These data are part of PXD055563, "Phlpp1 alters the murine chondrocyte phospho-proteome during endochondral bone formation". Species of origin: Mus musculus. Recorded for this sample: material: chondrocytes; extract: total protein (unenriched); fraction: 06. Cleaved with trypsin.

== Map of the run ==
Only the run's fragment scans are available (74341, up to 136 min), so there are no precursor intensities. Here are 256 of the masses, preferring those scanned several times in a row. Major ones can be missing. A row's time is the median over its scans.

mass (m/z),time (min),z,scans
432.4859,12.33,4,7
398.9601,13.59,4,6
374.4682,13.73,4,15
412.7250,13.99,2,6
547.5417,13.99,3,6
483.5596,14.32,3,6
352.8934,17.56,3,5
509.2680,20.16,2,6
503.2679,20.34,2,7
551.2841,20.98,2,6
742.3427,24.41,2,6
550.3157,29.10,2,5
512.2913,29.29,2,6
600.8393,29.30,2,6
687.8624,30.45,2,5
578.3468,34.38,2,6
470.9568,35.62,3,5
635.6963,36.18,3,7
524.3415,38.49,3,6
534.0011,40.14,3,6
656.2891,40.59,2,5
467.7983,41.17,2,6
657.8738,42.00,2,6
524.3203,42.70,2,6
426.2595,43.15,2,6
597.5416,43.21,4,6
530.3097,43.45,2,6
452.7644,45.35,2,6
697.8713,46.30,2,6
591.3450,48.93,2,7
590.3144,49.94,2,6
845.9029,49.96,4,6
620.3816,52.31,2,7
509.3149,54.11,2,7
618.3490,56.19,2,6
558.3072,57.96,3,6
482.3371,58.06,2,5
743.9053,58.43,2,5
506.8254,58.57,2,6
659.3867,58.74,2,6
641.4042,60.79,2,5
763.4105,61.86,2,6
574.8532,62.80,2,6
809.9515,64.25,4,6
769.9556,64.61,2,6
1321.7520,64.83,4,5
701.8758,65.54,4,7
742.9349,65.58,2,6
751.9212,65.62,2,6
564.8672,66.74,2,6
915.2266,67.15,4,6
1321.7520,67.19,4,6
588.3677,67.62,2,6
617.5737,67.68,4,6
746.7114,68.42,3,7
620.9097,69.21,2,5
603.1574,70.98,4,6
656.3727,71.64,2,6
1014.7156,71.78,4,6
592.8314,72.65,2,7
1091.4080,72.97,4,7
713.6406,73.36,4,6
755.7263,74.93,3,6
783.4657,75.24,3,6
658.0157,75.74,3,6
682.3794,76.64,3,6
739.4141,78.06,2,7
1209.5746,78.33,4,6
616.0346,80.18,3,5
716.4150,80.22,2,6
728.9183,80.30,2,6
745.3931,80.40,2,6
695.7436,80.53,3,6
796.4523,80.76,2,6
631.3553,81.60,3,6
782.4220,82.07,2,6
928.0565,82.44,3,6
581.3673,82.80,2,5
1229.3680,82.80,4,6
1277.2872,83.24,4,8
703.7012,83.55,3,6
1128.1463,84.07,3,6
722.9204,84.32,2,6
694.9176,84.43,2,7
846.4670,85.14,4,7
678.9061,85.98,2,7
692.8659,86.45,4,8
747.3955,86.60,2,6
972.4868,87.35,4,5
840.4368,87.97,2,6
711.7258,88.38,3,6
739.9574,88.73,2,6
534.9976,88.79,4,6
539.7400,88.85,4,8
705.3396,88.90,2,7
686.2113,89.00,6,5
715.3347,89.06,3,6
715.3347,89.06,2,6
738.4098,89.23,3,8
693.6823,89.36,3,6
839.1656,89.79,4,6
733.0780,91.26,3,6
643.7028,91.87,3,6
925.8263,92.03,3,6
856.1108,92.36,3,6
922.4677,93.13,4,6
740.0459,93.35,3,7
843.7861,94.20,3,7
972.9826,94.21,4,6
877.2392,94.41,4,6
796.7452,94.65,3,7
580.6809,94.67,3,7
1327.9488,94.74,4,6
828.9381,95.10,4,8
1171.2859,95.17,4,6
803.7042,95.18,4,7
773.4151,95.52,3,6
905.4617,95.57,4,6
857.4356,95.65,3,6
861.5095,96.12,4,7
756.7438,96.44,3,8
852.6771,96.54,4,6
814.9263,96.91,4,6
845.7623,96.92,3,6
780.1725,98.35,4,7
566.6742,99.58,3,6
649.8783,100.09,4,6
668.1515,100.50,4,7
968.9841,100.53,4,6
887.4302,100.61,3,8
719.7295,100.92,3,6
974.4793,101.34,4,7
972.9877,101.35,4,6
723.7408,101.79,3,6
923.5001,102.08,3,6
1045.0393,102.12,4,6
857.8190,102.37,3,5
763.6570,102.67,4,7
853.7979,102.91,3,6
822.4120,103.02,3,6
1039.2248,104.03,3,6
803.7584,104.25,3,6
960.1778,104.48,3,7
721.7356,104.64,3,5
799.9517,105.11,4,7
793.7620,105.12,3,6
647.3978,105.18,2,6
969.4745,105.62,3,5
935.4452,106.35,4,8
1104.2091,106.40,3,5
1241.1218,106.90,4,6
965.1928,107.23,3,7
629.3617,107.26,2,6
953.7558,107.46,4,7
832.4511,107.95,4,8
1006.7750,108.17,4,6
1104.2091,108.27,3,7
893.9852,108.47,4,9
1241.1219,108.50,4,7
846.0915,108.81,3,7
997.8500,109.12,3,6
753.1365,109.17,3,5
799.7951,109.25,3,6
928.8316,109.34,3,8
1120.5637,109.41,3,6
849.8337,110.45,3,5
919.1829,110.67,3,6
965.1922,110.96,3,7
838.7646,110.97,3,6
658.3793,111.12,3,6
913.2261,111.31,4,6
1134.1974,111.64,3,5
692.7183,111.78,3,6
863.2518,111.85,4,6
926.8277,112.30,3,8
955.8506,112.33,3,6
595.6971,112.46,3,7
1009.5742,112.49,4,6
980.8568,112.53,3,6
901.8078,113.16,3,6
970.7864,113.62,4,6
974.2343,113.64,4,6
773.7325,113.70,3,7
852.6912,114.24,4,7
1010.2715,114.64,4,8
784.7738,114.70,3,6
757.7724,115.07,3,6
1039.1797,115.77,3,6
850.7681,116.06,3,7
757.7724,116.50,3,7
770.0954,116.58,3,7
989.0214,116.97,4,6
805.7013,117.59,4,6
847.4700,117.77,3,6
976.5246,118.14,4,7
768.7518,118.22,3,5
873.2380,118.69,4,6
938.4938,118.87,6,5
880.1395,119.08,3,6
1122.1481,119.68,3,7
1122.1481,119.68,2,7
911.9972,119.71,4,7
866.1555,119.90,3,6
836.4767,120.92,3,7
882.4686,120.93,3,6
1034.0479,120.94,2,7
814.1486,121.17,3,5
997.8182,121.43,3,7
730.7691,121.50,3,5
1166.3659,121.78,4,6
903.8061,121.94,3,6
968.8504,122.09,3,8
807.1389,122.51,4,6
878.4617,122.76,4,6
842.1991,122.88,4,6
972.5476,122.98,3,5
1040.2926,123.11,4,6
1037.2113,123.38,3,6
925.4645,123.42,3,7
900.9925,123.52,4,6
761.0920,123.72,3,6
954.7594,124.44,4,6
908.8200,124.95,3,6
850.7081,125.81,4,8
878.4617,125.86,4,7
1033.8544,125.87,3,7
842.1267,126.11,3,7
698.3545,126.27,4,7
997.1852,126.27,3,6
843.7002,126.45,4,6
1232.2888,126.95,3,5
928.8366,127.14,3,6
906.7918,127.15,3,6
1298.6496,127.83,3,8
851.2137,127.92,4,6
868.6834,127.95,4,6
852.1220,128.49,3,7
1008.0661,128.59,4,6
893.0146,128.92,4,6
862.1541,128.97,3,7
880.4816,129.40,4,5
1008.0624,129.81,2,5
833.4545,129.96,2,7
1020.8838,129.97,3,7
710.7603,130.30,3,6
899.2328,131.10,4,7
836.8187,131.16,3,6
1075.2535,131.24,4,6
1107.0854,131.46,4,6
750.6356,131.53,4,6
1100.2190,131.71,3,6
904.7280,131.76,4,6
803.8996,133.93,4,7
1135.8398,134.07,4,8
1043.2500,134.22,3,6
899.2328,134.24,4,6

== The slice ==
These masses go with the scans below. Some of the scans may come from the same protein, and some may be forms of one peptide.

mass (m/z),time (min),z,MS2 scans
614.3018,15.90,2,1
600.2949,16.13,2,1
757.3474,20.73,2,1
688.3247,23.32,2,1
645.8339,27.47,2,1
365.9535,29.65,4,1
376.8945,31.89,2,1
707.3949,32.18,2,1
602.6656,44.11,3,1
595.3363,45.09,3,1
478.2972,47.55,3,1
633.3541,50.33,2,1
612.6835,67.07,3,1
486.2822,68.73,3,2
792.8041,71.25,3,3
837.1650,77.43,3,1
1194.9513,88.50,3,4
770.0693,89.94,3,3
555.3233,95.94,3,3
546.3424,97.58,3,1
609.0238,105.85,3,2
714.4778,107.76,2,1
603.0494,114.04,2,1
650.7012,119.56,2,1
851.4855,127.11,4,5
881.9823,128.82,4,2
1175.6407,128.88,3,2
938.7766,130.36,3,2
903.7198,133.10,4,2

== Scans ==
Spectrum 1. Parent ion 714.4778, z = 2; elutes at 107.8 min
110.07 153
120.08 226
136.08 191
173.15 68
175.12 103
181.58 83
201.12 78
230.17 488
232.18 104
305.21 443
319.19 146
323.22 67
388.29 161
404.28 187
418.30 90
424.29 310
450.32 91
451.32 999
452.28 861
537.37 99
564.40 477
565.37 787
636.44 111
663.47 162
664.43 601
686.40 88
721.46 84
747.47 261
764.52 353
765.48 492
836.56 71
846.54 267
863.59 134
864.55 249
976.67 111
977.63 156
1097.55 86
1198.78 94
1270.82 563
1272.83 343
Proposed peptide: [TMTpro]-FLVTVIK[TMTpro] - confident
Ions assigned: Imm-F 120.08 | internal VT 201.12 | whole tag 305.21 | a1 424.29 | y1 451.32 | b1 452.28 | a2 537.37 | y2 564.40 | b2 565.37 | a3 636.44 | y3 663.47 | b3 664.43 | b4-H2O 747.47 | y4 764.52 | b4 765.48 | a5 836.56 | b5-H2O 846.54 | y5 863.59 | b5 864.55 | y6 976.67 | b6 977.63

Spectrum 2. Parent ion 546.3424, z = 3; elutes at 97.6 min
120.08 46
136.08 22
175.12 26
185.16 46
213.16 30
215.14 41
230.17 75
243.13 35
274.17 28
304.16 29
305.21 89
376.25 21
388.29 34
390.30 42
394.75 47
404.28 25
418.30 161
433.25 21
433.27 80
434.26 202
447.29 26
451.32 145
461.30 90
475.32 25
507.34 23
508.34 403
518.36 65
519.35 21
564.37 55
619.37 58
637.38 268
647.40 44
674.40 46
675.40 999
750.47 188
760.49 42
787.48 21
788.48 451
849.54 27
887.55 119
Proposed peptide: [TMTpro]-EIQIVLEGK[TMTpro] - confident
Ions assigned: internal IV-CO 185.16 | internal IV 213.16 | internal LE-CO 215.14 | internal LE 243.13 | whole tag 305.21 | b1 434.26 | y1 451.32 | y2 508.34 | a2 519.35 | y3-H2O 619.37 | y3 637.38 | a3 647.40 | b3 675.40 | y4 750.47 | a4 760.49 | b4 788.48 | y5 849.54 | b5 887.55

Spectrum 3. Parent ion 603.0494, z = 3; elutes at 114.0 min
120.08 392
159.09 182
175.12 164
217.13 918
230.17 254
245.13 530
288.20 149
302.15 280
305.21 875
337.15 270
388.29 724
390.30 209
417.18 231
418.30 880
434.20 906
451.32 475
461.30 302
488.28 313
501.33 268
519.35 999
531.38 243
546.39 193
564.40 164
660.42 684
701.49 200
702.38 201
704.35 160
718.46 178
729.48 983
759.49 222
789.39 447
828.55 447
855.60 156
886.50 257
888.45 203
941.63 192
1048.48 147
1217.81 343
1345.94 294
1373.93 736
Proposed peptide: [TMTpro]-LTPLVLK[TMTpro]PFGN - confident
Ions assigned: Imm-F 120.08 | internal PF-CO 217.13 | internal PF 245.13 | internal PFG 302.15 | whole tag 305.21 | y3 337.15 | a1 390.30 | y4-NH3 417.18 | b1 418.30 | y4 434.20 | b2-H2O 501.33 | b2 519.35 | internal LK[TMTpro] 546.39 | a4 701.49 | b4 729.48 | b5 828.55 | internal PLVLK[TMTpro] 855.60 | b6 941.63 | a7 1345.94 | b7 1373.93

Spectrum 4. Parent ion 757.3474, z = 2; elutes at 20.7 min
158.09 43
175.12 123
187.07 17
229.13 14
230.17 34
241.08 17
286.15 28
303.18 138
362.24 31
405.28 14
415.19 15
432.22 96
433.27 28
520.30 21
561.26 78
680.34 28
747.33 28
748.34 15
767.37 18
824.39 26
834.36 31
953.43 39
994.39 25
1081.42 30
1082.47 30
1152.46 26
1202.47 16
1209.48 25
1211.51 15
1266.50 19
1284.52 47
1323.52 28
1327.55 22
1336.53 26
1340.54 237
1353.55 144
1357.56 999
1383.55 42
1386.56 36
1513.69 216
Proposed peptide: [TMTpro]-GASC[Carbamidomethyl]SGEEEGAR - confident
Ions assigned: y1-NH3 158.09 | y1 175.12 | y2-NH3 229.13 | y3-NH3 286.15 | y3 303.18 | b1 362.24 | a2 405.28 | y4-NH3 415.19 | y4 432.22 | b2 433.27 | b3 520.30 | y5 561.26 | b4 680.34 | y7 747.33 | prec-H2O^2 748.34 | b5 767.37 | b6 824.39 | y8 834.36 | b7 953.43 | y9 994.39 | y10 1081.42 | b8 1082.47 | y11 1152.46 | b9 1211.51 | prec 1513.69

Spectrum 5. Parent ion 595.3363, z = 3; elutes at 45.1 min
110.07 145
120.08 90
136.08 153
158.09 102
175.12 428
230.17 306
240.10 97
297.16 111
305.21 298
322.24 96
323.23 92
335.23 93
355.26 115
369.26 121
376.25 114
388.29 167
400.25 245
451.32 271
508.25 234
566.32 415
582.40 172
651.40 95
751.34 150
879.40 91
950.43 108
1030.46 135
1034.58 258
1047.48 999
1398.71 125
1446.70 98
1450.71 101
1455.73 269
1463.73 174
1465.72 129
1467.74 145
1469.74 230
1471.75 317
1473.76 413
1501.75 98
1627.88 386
Proposed peptide: [TMTpro]-K[TMTpro]PAQGGEFGER - confident
Ions assigned: Imm-F 120.08 | y1-NH3 158.09 | y1 175.12 | internal PAQ 297.16 | whole tag 305.21 | b1^2 369.26 | y4 508.25 | y7 751.34 | y8 879.40 | y9 950.43 | y10-NH3 1030.46 | y10 1047.48

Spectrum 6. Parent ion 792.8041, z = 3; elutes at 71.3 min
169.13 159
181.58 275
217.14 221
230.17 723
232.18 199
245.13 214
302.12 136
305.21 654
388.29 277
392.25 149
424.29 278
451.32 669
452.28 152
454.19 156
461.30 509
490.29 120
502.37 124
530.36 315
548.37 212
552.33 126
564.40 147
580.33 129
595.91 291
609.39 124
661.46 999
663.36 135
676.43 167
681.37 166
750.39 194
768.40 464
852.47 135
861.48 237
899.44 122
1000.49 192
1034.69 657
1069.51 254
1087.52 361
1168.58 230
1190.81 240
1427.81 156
Proposed peptide: [TMTpro]-SSTTSMTSVPK[TMTpro]PLK[TMTpro] - confident
Ions assigned: whole tag 305.21 | b1 392.25 | y1 451.32 | internal PK[TMTpro]-CO 502.37 | internal PK[TMTpro] 530.36 | a3 552.33 | y2 564.40 | b3 580.33 | y5^2 595.91 | y3 661.46 | b4-H2O 663.36 | b4 681.37 | b5-H2O 750.39 | b5 768.40 | b6 899.44 | b7 1000.49 | b8-H2O 1069.51 | b8 1087.52 | b9-H2O 1168.58 | y5 1190.81

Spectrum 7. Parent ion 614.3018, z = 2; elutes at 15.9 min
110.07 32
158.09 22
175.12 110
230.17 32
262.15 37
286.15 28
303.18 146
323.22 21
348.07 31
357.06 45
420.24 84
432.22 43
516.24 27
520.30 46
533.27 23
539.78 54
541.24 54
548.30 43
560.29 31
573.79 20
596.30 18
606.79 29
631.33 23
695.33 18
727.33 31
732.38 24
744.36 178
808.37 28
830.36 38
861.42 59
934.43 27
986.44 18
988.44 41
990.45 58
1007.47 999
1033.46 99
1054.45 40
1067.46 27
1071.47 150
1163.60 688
Proposed peptide: [TMTpro]-DQM[Oxidation]TEQR - confident
Ions assigned: y1-NH3 158.09 | y1 175.12 | y2-NH3 286.15 | y2 303.18 | b1 420.24 | y3 432.22 | y4-NH3 516.24 | a2 520.30 | y4 533.27 | b2 548.30 | b3-CH4SO 631.33 | b3 695.33 | b4-CH4SO 732.38 | y6-CH4SO 744.36 | y6 808.37 | b5-CH4SO 861.42

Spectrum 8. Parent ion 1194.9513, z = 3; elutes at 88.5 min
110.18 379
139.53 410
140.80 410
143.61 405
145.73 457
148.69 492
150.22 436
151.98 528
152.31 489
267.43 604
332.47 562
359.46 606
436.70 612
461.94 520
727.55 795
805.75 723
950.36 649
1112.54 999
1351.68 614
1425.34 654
Proposed peptide: not identified

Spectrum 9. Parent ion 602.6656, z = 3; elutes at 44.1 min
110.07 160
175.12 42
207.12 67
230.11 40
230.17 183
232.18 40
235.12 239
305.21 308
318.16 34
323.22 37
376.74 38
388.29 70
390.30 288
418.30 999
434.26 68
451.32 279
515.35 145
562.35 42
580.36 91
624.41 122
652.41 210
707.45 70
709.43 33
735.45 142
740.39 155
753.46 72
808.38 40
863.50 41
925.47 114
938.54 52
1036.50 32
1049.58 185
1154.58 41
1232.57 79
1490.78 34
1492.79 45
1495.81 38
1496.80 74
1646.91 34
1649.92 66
Proposed peptide: [TMTpro]-IPHTQGQC[Carbamidomethyl]EK[TMTpro] - confident
Ions assigned: Imm-H 110.07 | internal PH-CO 207.12 | internal TQ 230.11 | internal PH 235.12 | whole tag 305.21 | a1 390.30 | b1 418.30 | y1 451.32 | b2 515.35 | y2-H2O 562.35 | y2 580.36 | a3 624.41 | b3 652.41 | b4-H2O 735.45 | y3 740.39 | b4 753.46 | b5-H2O 863.50 | y5 925.47 | b6 938.54 | y6-NH3 1036.50 | b7-NH3 1049.58 | y7 1154.58

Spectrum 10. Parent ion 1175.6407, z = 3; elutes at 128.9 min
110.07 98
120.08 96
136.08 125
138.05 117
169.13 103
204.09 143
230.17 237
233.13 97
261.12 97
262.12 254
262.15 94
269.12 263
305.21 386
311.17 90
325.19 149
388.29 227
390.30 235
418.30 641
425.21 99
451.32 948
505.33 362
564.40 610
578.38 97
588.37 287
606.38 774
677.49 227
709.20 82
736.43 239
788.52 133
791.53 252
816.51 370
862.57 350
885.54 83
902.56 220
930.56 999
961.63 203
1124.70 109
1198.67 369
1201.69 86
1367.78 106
Proposed peptide: [TMTpro]-ISTPLNPGNPVNNQM[Oxidation]FIQDYVANLLK[TMTpro] - confident
Ions assigned: Imm-F 120.08 | Imm-Y 136.08 | internal NPG 269.12 | whole tag 305.21 | internal NPV 311.17 | internal PLN 325.19 | a1 390.30 | b1 418.30 | internal NPVN 425.21 | y1 451.32 | b2 505.33 | y2 564.40 | a3 578.38 | b3-H2O 588.37 | b3 606.38 | y3 677.49 | a5 788.52 | y4 791.53 | b5 816.51 | y5 862.57 | a6 902.56 | b6 930.56 | y6 961.63 | y7 1124.70 | b9 1198.67 | y9 1367.78

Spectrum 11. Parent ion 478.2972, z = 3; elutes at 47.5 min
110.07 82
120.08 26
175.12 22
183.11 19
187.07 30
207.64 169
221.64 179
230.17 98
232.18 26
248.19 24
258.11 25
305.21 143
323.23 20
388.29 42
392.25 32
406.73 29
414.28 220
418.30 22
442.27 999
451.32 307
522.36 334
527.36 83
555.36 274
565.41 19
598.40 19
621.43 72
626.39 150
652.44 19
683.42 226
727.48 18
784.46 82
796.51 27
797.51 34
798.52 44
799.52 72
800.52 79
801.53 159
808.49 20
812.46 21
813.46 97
Proposed peptide: [TMTpro]-HLAGEVAK[TMTpro] - confident
Ions assigned: Imm-H 110.07 | internal GE 187.07 | b1^2 221.64 | internal AGE 258.11 | whole tag 305.21 | b5^2 406.73 | a1 414.28 | b1 442.27 | y1 451.32 | y2 522.36 | a2 527.36 | b2 555.36 | a3 598.40 | y3 621.43 | b3 626.39 | b4 683.42 | a5 784.46 | b5 812.46

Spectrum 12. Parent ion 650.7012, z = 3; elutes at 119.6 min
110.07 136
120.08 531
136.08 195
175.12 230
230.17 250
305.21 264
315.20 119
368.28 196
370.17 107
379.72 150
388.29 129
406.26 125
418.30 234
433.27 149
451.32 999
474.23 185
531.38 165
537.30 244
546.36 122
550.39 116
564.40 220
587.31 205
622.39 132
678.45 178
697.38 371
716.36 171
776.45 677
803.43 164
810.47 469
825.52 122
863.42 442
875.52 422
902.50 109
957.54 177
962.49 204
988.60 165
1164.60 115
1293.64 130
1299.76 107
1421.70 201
Proposed peptide: [TMTpro]-QLTEVLVFELSPDR - confident
Ions assigned: Imm-F 120.08 | y1 175.12 | whole tag 305.21 | y3-NH3 370.17 | b1 433.27 | y4 474.23 | b2 546.36 | y5 587.31 | y6 716.36 | b4 776.45 | y7 863.42 | b5 875.52 | y8 962.49 | b6 988.60

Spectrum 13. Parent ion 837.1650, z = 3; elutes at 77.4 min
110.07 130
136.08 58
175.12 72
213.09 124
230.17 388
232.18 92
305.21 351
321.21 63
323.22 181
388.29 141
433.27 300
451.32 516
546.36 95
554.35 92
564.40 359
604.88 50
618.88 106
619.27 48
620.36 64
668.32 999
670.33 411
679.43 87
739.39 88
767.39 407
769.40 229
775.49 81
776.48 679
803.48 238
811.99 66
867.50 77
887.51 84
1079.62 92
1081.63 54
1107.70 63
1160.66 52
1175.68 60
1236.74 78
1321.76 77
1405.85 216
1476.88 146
Proposed peptide: [TMTpro]-QLK[TMTpro]EELGAQQPDLK[TMTpro] - confident
Ions assigned: whole tag 305.21 | b1 433.27 | y1 451.32 | b2 546.36 | b4^2 554.35 | y2 564.40 | b5^2 618.88 | y3 679.43 | y4 776.48 | b9^2 803.48 | b10^2 867.50 | y5-NH3 887.51 | b4 1107.70 | y8 1160.66 | b5 1236.74

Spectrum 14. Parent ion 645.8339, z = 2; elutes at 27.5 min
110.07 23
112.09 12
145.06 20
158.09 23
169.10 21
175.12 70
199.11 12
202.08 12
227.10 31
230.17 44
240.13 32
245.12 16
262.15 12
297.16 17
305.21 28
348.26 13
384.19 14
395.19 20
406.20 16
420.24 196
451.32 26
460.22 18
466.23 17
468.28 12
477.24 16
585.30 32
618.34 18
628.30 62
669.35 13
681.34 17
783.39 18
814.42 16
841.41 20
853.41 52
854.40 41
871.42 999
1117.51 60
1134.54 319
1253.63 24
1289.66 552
Proposed peptide: [TMTpro]-DPEPAAGSSR - confident
Ions assigned: Imm-R-NH3 112.09 | internal GS 145.06 | y1-NH3 158.09 | internal PA 169.10 | y1 175.12 | internal PE-CO 199.11 | internal PE 227.10 | internal PAA 240.13 | y2-NH3 245.12 | y2 262.15 | internal PAAG 297.16 | whole tag 305.21 | internal PAAGS 384.19 | internal PEPA 395.19 | y4 406.20 | b1 420.24 | y5-NH3 460.22 | internal PEPAA 466.23 | y5 477.24 | a3 618.34 | y7-NH3 628.30 | b5 814.42 | y9-H2O 853.41 | y9-NH3 854.40 | y9 871.42

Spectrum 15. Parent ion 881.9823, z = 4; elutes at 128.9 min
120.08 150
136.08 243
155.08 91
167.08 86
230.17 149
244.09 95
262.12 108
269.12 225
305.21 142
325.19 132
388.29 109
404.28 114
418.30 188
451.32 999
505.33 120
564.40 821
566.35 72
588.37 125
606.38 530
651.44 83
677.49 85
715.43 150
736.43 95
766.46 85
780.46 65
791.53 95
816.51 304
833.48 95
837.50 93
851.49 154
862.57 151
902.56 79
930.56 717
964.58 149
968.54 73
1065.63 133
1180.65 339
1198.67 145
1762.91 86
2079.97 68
Same neutral mass as scan 10, in a different charge state and at about the same time. Recurring here: scan 10's b5, b6, b9, y1, y2, y3, y4 and y5.
Proposed peptide: [TMTpro]-ISTPLNPGNPVNNQM[Oxidation]FIQDYVANLLK[TMTpro] - probable
Ions assigned: Imm-F 120.08 | Imm-Y 136.08 | internal PG 155.08 | internal QD 244.09 | internal NPG 269.12 | whole tag 305.21 | internal PLN 325.19 | b1 418.30 | y1 451.32 | b2 505.33 | y2 564.40 | b3-H2O 588.37 | b3 606.38 | y3 677.49 | y4 791.53 | b5 816.51 | y5 862.57 | a6 902.56 | b6 930.56 | b9-H2O 1180.65 | b9 1198.67

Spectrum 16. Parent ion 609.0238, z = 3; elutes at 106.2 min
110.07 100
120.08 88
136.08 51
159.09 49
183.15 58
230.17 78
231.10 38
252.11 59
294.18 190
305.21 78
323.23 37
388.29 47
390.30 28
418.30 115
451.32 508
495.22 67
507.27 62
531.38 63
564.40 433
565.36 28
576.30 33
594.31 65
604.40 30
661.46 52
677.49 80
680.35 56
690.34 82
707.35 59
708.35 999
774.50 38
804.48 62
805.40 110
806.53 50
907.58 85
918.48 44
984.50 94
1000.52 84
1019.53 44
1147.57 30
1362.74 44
Proposed peptide: [TMTpro]-SDSNPLTEILK[TMTpro] - confident
Ions assigned: internal TE 231.10 | whole tag 305.21 | y1 451.32 | b2 507.27 | y2 564.40 | b3-H2O 576.30 | b3 594.31 | y3 677.49 | a4 680.35 | b4-H2O 690.34 | b4 708.35 | b5 805.40 | y4 806.53 | y5 907.58 | b6 918.48 | b7 1019.53

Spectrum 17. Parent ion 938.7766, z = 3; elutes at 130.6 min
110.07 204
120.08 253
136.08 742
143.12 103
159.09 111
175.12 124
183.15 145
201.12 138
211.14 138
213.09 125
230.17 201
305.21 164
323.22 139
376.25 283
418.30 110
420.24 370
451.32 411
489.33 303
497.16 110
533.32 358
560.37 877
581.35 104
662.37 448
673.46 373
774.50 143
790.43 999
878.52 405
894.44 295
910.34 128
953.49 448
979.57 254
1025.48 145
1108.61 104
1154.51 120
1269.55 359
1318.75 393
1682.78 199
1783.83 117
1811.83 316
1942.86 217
Proposed peptide: [TMTpro]-DIEQYYSTQIDEMPMNVADLI, carrying a sodium ion in place of a proton (+21.982 Da) at an undetermined site - possible
Ions assigned: Imm-Y 136.08 | whole tag 305.21 | b1 420.24 | b2 533.32 | b3 662.37 | b4 790.43 | y8 894.44 | b5 953.49 | y9 1025.48 | y10 1154.51 | y11 1269.55

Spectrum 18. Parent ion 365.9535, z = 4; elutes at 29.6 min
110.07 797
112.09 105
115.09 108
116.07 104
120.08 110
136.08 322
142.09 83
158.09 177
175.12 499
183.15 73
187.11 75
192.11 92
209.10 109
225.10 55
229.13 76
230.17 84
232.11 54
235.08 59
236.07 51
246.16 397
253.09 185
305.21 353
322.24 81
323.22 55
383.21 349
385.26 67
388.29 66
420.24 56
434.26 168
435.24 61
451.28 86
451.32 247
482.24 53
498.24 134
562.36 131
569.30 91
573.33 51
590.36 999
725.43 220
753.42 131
Proposed peptide: [TMTpro]-ERYPIDHAR - confident
Ions assigned: Imm-H 110.07 | Imm-R-NH3 112.09 | Imm-Y 136.08 | y1-NH3 158.09 | y1 175.12 | y3^2 192.11 | internal HA 209.10 | internal DH-CO 225.10 | y2-NH3 229.13 | y2 246.16 | internal DH 253.09 | whole tag 305.21 | y3 383.21 | b1 434.26 | y4 498.24 | a2 562.36 | b2-NH3 573.33 | b2 590.36 | a3 725.43 | b3 753.42

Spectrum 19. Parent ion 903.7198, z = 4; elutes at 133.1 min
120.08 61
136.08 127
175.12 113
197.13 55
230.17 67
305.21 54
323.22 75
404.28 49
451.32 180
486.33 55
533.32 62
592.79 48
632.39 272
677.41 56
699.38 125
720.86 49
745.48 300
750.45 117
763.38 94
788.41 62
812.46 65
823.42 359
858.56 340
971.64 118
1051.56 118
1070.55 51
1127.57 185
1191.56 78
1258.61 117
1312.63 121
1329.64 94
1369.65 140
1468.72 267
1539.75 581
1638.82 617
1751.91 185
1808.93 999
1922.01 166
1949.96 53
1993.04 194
Proposed peptide: [TMTpro]-EAPADMGAHQGVAVLGIALIAMGEEIGAEM[Oxidation]ALR - probable
Ions assigned: y1 175.12 | whole tag 305.21 | b9^2 592.79 | y7-CH4SO 699.38 | y7 763.38 | b5 788.41 | y8-CH4SO 812.46 | y10-CH4SO 1070.55 | y11-CH4SO 1127.57 | y11 1191.56 | y12-CH4SO 1258.61 | b10 1312.63 | y13-CH4SO 1329.64 | b11 1369.65 | b12 1468.72 | b13 1539.75 | b14 1638.82 | b15 1751.91 | b16 1808.93 | b17 1922.01 | b18 1993.04

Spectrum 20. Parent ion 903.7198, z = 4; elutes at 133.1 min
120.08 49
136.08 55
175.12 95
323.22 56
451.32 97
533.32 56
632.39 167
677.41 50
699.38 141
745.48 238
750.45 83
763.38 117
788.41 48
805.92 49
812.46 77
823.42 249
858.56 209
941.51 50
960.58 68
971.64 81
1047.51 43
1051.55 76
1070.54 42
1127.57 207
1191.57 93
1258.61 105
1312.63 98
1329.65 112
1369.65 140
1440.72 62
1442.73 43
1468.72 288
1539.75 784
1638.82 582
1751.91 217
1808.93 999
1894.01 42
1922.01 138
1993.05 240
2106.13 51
Same precursor as scan 19 and at about the same time. Shared peaks include scan 19's b14, b15, b16, b17, b18, y1, y7 and y11.
Proposed peptide: [TMTpro]-EAPADMGAHQGVAVLGIALIAMGEEIGAEM[Oxidation]ALR - probable
Ions assigned: y1 175.12 | y7-CH4SO 699.38 | y7 763.38 | b5 788.41 | y8-CH4SO 812.46 | y9-CH4SO 941.51 | b8 1047.51 | y10-CH4SO 1070.54 | y11-CH4SO 1127.57 | y11 1191.57 | y12-CH4SO 1258.61 | b10 1312.63 | y13-CH4SO 1329.65 | b11 1369.65 | a12 1440.72 | y14-CH4SO 1442.73 | b12 1468.72 | b13 1539.75 | b14 1638.82 | b15 1751.91 | b16 1808.93 | a17 1894.01 | b17 1922.01 | b18 1993.05 | b19 2106.13

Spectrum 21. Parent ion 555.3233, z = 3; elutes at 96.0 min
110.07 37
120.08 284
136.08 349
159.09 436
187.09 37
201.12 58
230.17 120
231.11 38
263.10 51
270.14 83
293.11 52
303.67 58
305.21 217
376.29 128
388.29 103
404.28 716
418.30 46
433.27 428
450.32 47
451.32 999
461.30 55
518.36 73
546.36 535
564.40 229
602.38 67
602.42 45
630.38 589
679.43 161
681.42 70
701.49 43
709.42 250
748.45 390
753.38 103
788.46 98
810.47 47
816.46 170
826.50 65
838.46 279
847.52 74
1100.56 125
Proposed peptide: [TMTpro]-QLYEFDIK[TMTpro] - confident
Ions assigned: Imm-F 120.08 | Imm-Y 136.08 | internal FD 263.10 | internal YE 293.11 | whole tag 305.21 | b1 433.27 | y1 451.32 | a2 518.36 | b2 546.36 | y2 564.40 | y3 679.43 | a3 681.42 | b3 709.42 | a4 810.47 | y4 826.50 | b4 838.46 | b6 1100.56

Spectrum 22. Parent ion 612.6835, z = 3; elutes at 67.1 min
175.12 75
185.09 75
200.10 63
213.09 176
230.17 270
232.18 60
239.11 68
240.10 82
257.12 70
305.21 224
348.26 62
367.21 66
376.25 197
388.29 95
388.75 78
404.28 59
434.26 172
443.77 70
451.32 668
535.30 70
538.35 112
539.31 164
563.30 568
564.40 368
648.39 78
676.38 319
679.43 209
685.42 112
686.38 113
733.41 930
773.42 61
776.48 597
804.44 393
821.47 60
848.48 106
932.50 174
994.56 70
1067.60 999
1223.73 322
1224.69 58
Compared with scan 13, the neutral mass is about 673.44 Da lighter. Shared peaks include scan 13's y1, y2, y3 and y4. Shifted by that mass: that scan's b4 to 434.26 (b1 here), b5 to 563.30 (b2 here).
Proposed peptide: [TMTpro]-EELGAQQPDLK[TMTpro] - confident
Ions assigned: internal PD-CO 185.09 | internal AQ 200.10 | internal PD 213.09 | internal QQ 257.12 | whole tag 305.21 | y4^2 388.75 | b1 434.26 | y5-H2O^2 443.77 | y1 451.32 | a2 535.30 | b2 563.30 | y2 564.40 | a3 648.39 | b3 676.38 | y3 679.43 | b4 733.41 | y4 776.48 | b5 804.44 | b6 932.50

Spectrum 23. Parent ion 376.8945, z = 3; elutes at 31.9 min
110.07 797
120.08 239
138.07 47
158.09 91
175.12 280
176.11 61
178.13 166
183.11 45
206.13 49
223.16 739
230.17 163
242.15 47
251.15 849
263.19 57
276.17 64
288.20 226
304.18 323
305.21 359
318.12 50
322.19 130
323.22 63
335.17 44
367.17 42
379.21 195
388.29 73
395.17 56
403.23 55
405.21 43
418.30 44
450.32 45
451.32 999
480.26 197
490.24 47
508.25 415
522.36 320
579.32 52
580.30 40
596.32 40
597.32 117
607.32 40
Against scan 11, this peptide measures about 304.21 Da lighter. Shared peaks include scan 11's y1 and y2. Moved by the same mass: that scan's b2 to 251.15, b3 to 322.19, b4 to 379.21, b5 to 508.25.
Proposed peptide: HLAGEVAK[TMTpro] - confident
Ions assigned: Imm-H 110.07 | a2 223.16 | internal LAG 242.15 | b2 251.15 | b3-H2O 304.18 | whole tag 305.21 | b3 322.19 | b4 379.21 | y1 451.32 | a5 480.26 | b5-H2O 490.24 | b5 508.25 | y2 522.36 | a6 579.32 | b6 607.32

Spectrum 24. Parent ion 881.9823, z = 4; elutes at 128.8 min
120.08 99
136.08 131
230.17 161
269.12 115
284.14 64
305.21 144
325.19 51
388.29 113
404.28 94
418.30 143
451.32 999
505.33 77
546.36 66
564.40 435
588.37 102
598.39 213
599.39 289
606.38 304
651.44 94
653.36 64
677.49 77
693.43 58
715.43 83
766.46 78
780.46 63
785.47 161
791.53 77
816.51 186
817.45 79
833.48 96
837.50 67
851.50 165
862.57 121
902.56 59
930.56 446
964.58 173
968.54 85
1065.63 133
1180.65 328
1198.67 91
The same precursor as scan 15 and at about the same time. Recurring here: scan 15's b5, b6, b9, y1, y2, y3, y4 and y5.
Proposed peptide: [TMTpro]-ISTPLNPGNPVNNQM[Oxidation]FIQDYVANLLK[TMTpro] - probable
Ions assigned: Imm-F 120.08 | Imm-Y 136.08 | internal NPG 269.12 | whole tag 305.21 | internal PLN 325.19 | b1 418.30 | y1 451.32 | b2 505.33 | y2 564.40 | b3-H2O 588.37 | b3 606.38 | y3 677.49 | y4 791.53 | b5 816.51 | y5 862.57 | a6 902.56 | b6 930.56 | b9 1198.67

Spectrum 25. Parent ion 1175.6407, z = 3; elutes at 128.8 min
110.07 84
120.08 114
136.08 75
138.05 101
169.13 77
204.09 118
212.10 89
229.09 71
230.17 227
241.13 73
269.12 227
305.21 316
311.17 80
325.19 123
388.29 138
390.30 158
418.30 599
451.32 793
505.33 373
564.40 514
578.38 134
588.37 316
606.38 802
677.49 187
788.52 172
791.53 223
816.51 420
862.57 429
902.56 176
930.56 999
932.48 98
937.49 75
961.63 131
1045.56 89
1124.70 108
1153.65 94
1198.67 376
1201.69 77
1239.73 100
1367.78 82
The same precursor as scan 10 and at about the same time. Recurring here: that scan's y1, y2, y3, y4, y5, y6, y7 and y9.
Proposed peptide: [TMTpro]-ISTPLNPGNPVNNQM[Oxidation]FIQDYVANLLK[TMTpro] - confident
Ions assigned: Imm-F 120.08 | Imm-Y 136.08 | internal NP 212.10 | internal NN 229.09 | internal NPG 269.12 | whole tag 305.21 | internal NPV 311.17 | internal PLN 325.19 | a1 390.30 | b1 418.30 | y1 451.32 | b2 505.33 | y2 564.40 | a3 578.38 | b3-H2O 588.37 | b3 606.38 | y3 677.49 | a5 788.52 | y4 791.53 | b5 816.51 | y5 862.57 | a6 902.56 | b6 930.56 | y6 961.63 | y7 1124.70 | b9 1198.67 | y8 1239.73 | y9 1367.78

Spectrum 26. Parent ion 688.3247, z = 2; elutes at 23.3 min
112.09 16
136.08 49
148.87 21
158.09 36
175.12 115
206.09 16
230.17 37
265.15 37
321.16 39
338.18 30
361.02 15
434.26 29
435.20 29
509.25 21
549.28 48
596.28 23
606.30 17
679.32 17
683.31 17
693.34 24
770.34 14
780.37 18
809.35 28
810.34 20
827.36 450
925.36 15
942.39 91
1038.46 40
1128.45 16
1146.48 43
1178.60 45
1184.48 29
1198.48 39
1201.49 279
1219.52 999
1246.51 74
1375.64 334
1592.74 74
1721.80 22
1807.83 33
Proposed peptide: [TMTpro]-EDGSSSGNYR - confident
Ions assigned: Imm-R-NH3 112.09 | Imm-Y 136.08 | y1-NH3 158.09 | y1 175.12 | y2-NH3 321.16 | y2 338.18 | b1 434.26 | y3-NH3 435.20 | y4 509.25 | b2 549.28 | y5 596.28 | b3 606.30 | prec-H2O^2 679.32 | y6 683.31 | b4 693.34 | y7 770.34 | b5 780.37 | y8-H2O 809.35 | y8-NH3 810.34 | y8 827.36 | y9-NH3 925.36 | y9 942.39 | b8 1038.46 | prec 1375.64

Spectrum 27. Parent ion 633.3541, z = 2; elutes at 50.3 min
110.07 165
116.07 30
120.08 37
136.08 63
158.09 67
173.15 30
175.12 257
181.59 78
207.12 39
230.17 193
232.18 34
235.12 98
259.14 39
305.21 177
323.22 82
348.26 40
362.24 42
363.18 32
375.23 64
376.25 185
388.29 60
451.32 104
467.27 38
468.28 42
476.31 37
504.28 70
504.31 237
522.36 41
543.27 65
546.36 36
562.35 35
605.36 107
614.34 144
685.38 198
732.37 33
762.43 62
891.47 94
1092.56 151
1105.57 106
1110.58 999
Proposed peptide: [TMTpro]-GLSAEEVTR - confident
Ions assigned: y1-NH3 158.09 | y1 175.12 | y2-NH3 259.14 | whole tag 305.21 | b1 362.24 | y3 375.23 | y4 504.28 | b3 562.35 | b5 762.43 | b6 891.47

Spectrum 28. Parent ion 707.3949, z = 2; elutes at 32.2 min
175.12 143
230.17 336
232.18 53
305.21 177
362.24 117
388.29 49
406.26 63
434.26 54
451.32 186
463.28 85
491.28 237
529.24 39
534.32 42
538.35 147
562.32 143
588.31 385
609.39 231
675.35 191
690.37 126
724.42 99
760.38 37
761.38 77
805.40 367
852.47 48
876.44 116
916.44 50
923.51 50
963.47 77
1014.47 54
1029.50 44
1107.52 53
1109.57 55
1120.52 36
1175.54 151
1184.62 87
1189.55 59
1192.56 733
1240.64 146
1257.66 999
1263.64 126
Proposed peptide: [TMTpro]-GEAQDASK[TMTpro] - confident
Ions assigned: whole tag 305.21 | b1 362.24 | y1 451.32 | a2 463.28 | b2 491.28 | a3 534.32 | y2 538.35 | b3 562.32 | y3 609.39 | b4 690.37 | y4 724.42 | b5 805.40 | y5 852.47 | b6 876.44 | y6 923.51 | b7 963.47

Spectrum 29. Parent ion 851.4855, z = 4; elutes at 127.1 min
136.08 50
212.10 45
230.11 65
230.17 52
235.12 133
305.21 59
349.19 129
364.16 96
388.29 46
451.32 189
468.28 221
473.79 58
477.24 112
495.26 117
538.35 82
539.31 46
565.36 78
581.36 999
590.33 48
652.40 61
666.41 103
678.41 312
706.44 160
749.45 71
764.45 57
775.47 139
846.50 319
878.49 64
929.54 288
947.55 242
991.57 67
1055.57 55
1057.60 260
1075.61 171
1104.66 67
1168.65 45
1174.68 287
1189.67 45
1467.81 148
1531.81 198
Proposed peptide: [TMTpro]-YLPPATQVVLISATLPHEILEM[Oxidation]TNK[TMTpro] - confident
Ions assigned: Imm-Y 136.08 | internal TQ-H2O 212.10 | internal TQ 230.11 | internal PH 235.12 | whole tag 305.21 | internal PHE 364.16 | y1 451.32 | b1 468.28 | internal LPHE 477.24 | internal PPATQ 495.26 | y2 565.36 | b2 581.36 | internal PHEIL 590.33 | y3 666.41 | b3 678.41 | y4-CH4SO 749.45 | b4 775.47 | b5 846.50 | y5-CH4SO 878.49 | b6-H2O 929.54 | b6 947.55 | y6-CH4SO 991.57 | y6 1055.57 | b7-H2O 1057.60 | b7 1075.61 | y7-CH4SO 1104.66 | y7 1168.65 | b8 1174.68 | b24-H2O^2 1467.81 | y10 1531.81

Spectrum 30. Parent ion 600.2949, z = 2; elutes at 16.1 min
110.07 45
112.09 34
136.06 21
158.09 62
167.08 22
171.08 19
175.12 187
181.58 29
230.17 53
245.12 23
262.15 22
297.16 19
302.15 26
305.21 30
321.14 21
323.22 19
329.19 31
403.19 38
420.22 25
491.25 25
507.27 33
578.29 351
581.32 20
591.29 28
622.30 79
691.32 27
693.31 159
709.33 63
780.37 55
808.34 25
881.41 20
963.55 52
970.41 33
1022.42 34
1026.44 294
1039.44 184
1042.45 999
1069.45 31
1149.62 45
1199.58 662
Proposed peptide: [TMTpro]-SDDSATGSR - confident
Ions assigned: Imm-R-NH3 112.09 | y1-NH3 158.09 | y1 175.12 | y2-NH3 245.12 | y2 262.15 | y3-NH3 302.15 | whole tag 305.21 | y4-NH3 403.19 | y4 420.22 | y5 491.25 | b2 507.27 | y6 578.29 | prec-H2O^2 591.29 | b3 622.30 | b4-H2O 691.32 | y7 693.31 | b4 709.33 | b5 780.37 | y8 808.34 | b6 881.41 | prec 1199.58

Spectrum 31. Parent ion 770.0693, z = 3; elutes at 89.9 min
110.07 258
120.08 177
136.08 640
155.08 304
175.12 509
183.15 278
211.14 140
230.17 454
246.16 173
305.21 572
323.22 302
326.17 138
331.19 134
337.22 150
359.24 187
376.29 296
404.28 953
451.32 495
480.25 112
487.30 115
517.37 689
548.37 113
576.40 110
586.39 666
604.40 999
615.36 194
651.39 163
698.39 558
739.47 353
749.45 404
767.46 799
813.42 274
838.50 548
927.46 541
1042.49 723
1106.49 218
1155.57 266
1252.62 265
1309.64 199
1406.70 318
Proposed peptide: [TMTpro]-VLSYAPGPLDNDM[Oxidation]QQLAR - confident
Ions assigned: Imm-Y 136.08 | internal PG 155.08 | y1 175.12 | internal PL-CO 183.15 | internal PL 211.14 | y2 246.16 | whole tag 305.21 | internal PLD 326.17 | y3 359.24 | a1 376.29 | b1 404.28 | internal PGPLD 480.25 | y4 487.30 | b2 517.37 | a3 576.40 | b3-H2O 586.39 | b3 604.40 | y5 615.36 | y6-CH4SO 698.39 | a4 739.47 | b4-H2O 749.45 | b4 767.46 | y7-CH4SO 813.42 | b5 838.50 | y8-CH4SO 927.46 | y9-CH4SO 1042.49 | y9 1106.49 | y10-CH4SO 1155.57 | y11-CH4SO 1252.62 | y12-CH4SO 1309.64 | y13-CH4SO 1406.70

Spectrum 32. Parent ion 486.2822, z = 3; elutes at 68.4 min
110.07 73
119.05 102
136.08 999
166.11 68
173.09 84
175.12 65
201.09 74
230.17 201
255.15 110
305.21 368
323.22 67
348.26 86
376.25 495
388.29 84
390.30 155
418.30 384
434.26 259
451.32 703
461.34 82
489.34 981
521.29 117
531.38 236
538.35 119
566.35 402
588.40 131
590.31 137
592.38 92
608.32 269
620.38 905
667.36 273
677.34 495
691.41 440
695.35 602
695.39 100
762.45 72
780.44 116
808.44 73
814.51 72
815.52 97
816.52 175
Proposed peptide: [TMTpro]-ALMAAEDK[TMTpro] - confident
Ions assigned: internal AE-CO 173.09 | internal AE 201.09 | whole tag 305.21 | a1 348.26 | b1 376.25 | y1 451.32 | a2 461.34 | b2 489.34 | y2 566.35 | a3 592.38 | b3 620.38 | b4 691.41 | y3 695.39 | b5 762.45

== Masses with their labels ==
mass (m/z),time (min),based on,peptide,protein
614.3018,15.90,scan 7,[TMTpro]-DQM[Oxidation]TEQR,Itpr1
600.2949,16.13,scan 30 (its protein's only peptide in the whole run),[TMTpro]-SDDSATGSR,Gas2l1 (rests on one peptide)
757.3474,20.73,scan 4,[TMTpro]-GASC[Carbamidomethyl]SGEEEGAR,Rab11fip5
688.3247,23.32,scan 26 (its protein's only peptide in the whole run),[TMTpro]-EDGSSSGNYR,Atp11a (rests on one peptide)
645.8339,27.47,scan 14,[TMTpro]-DPEPAAGSSR,Rab11fip5
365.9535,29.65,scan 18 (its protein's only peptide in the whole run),[TMTpro]-ERYPIDHAR,Nemf (rests on one peptide)
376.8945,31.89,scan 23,HLAGEVAK[TMTpro],Psmd2
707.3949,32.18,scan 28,[TMTpro]-GEAQDASK[TMTpro],Rbm17
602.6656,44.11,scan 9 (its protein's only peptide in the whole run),[TMTpro]-IPHTQGQC[Carbamidomethyl]EK[TMTpro],Tnfrsf22 (or a close relative) (rests on one peptide)
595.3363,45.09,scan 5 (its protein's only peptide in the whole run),[TMTpro]-K[TMTpro]PAQGGEFGER,Hmga2 (rests on one peptide)
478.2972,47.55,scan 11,[TMTpro]-HLAGEVAK[TMTpro],Psmd2
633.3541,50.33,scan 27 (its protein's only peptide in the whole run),[TMTpro]-GLSAEEVTR,Maff (rests on one peptide)
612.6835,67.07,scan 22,[TMTpro]-EELGAQQPDLK[TMTpro],Spr
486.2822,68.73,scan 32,[TMTpro]-ALMAAEDK[TMTpro],Tpm1
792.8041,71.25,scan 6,[TMTpro]-SSTTSMTSVPK[TMTpro]PLK[TMTpro],Psmd2
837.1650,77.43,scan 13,[TMTpro]-QLK[TMTpro]EELGAQQPDLK[TMTpro],Spr
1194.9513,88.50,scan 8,unassigned,-
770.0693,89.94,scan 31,[TMTpro]-VLSYAPGPLDNDM[Oxidation]QQLAR,Spr
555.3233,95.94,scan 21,[TMTpro]-QLYEFDIK[TMTpro],Gns
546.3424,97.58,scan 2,[TMTpro]-EIQIVLEGK[TMTpro],Yme1l1
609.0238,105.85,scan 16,[TMTpro]-SDSNPLTEILK[TMTpro],Rbm17
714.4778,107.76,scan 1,[TMTpro]-FLVTVIK[TMTpro],Xpo1
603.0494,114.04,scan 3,[TMTpro]-LTPLVLK[TMTpro]PFGN,Lbr
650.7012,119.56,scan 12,[TMTpro]-QLTEVLVFELSPDR,Exoc8
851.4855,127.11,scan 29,[TMTpro]-YLPPATQVVLISATLPHEILEM[Oxidation]TNK[TMTpro],Eif4a3
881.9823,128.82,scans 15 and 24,[TMTpro]-ISTPLNPGNPVNNQM[Oxidation]FIQDYVANLLK[TMTpro],Xpo1
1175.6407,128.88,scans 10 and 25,[TMTpro]-ISTPLNPGNPVNNQM[Oxidation]FIQDYVANLLK[TMTpro],Xpo1
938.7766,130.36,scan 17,[TMTpro]-DIEQYYSTQIDEMPMNVADLI with a sodium ion in place of a proton (+21.982 Da); the site is not settled (only a guess),"Eif4a3, if the peptide is right"
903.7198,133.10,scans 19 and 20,[TMTpro]-EAPADMGAHQGVAVLGIALIAMGEEIGAEM[Oxidation]ALR,Psmd2

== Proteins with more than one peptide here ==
- Scans 1, 10, 15, 24 and 25: 2 peptides of Exportin-1 (Xpo1, Q6P5F9). These scans cover residues 516-522 and 958-983 of its 1071 residues.
- Scans 4 and 14: 2 peptides of Rab11 family-interacting protein 5 (Rab11fip5, Q8R361). These scans cover residues 6-15 and 412-423 of its 645 residues.
- Scans 6, 11, 19, 20 and 23: 3 peptides of 26S proteasome non-ATPase regulatory subunit 2 (Psmd2, Q8VDM4). These scans cover residues 84-97, 161-168 and 641-673 of its 908 residues.
- Scans 13, 22 and 31: 3 peptides of Sepiapterin reductase (Spr, Q64105). These scans cover residues 50-63 and 194-211 of its 261 residues.
- Scans 16 and 28: 2 peptides of Splicing factor 45 (Rbm17, Q8JZX4). These scans cover residues 286-293 and 295-305 of its 405 residues.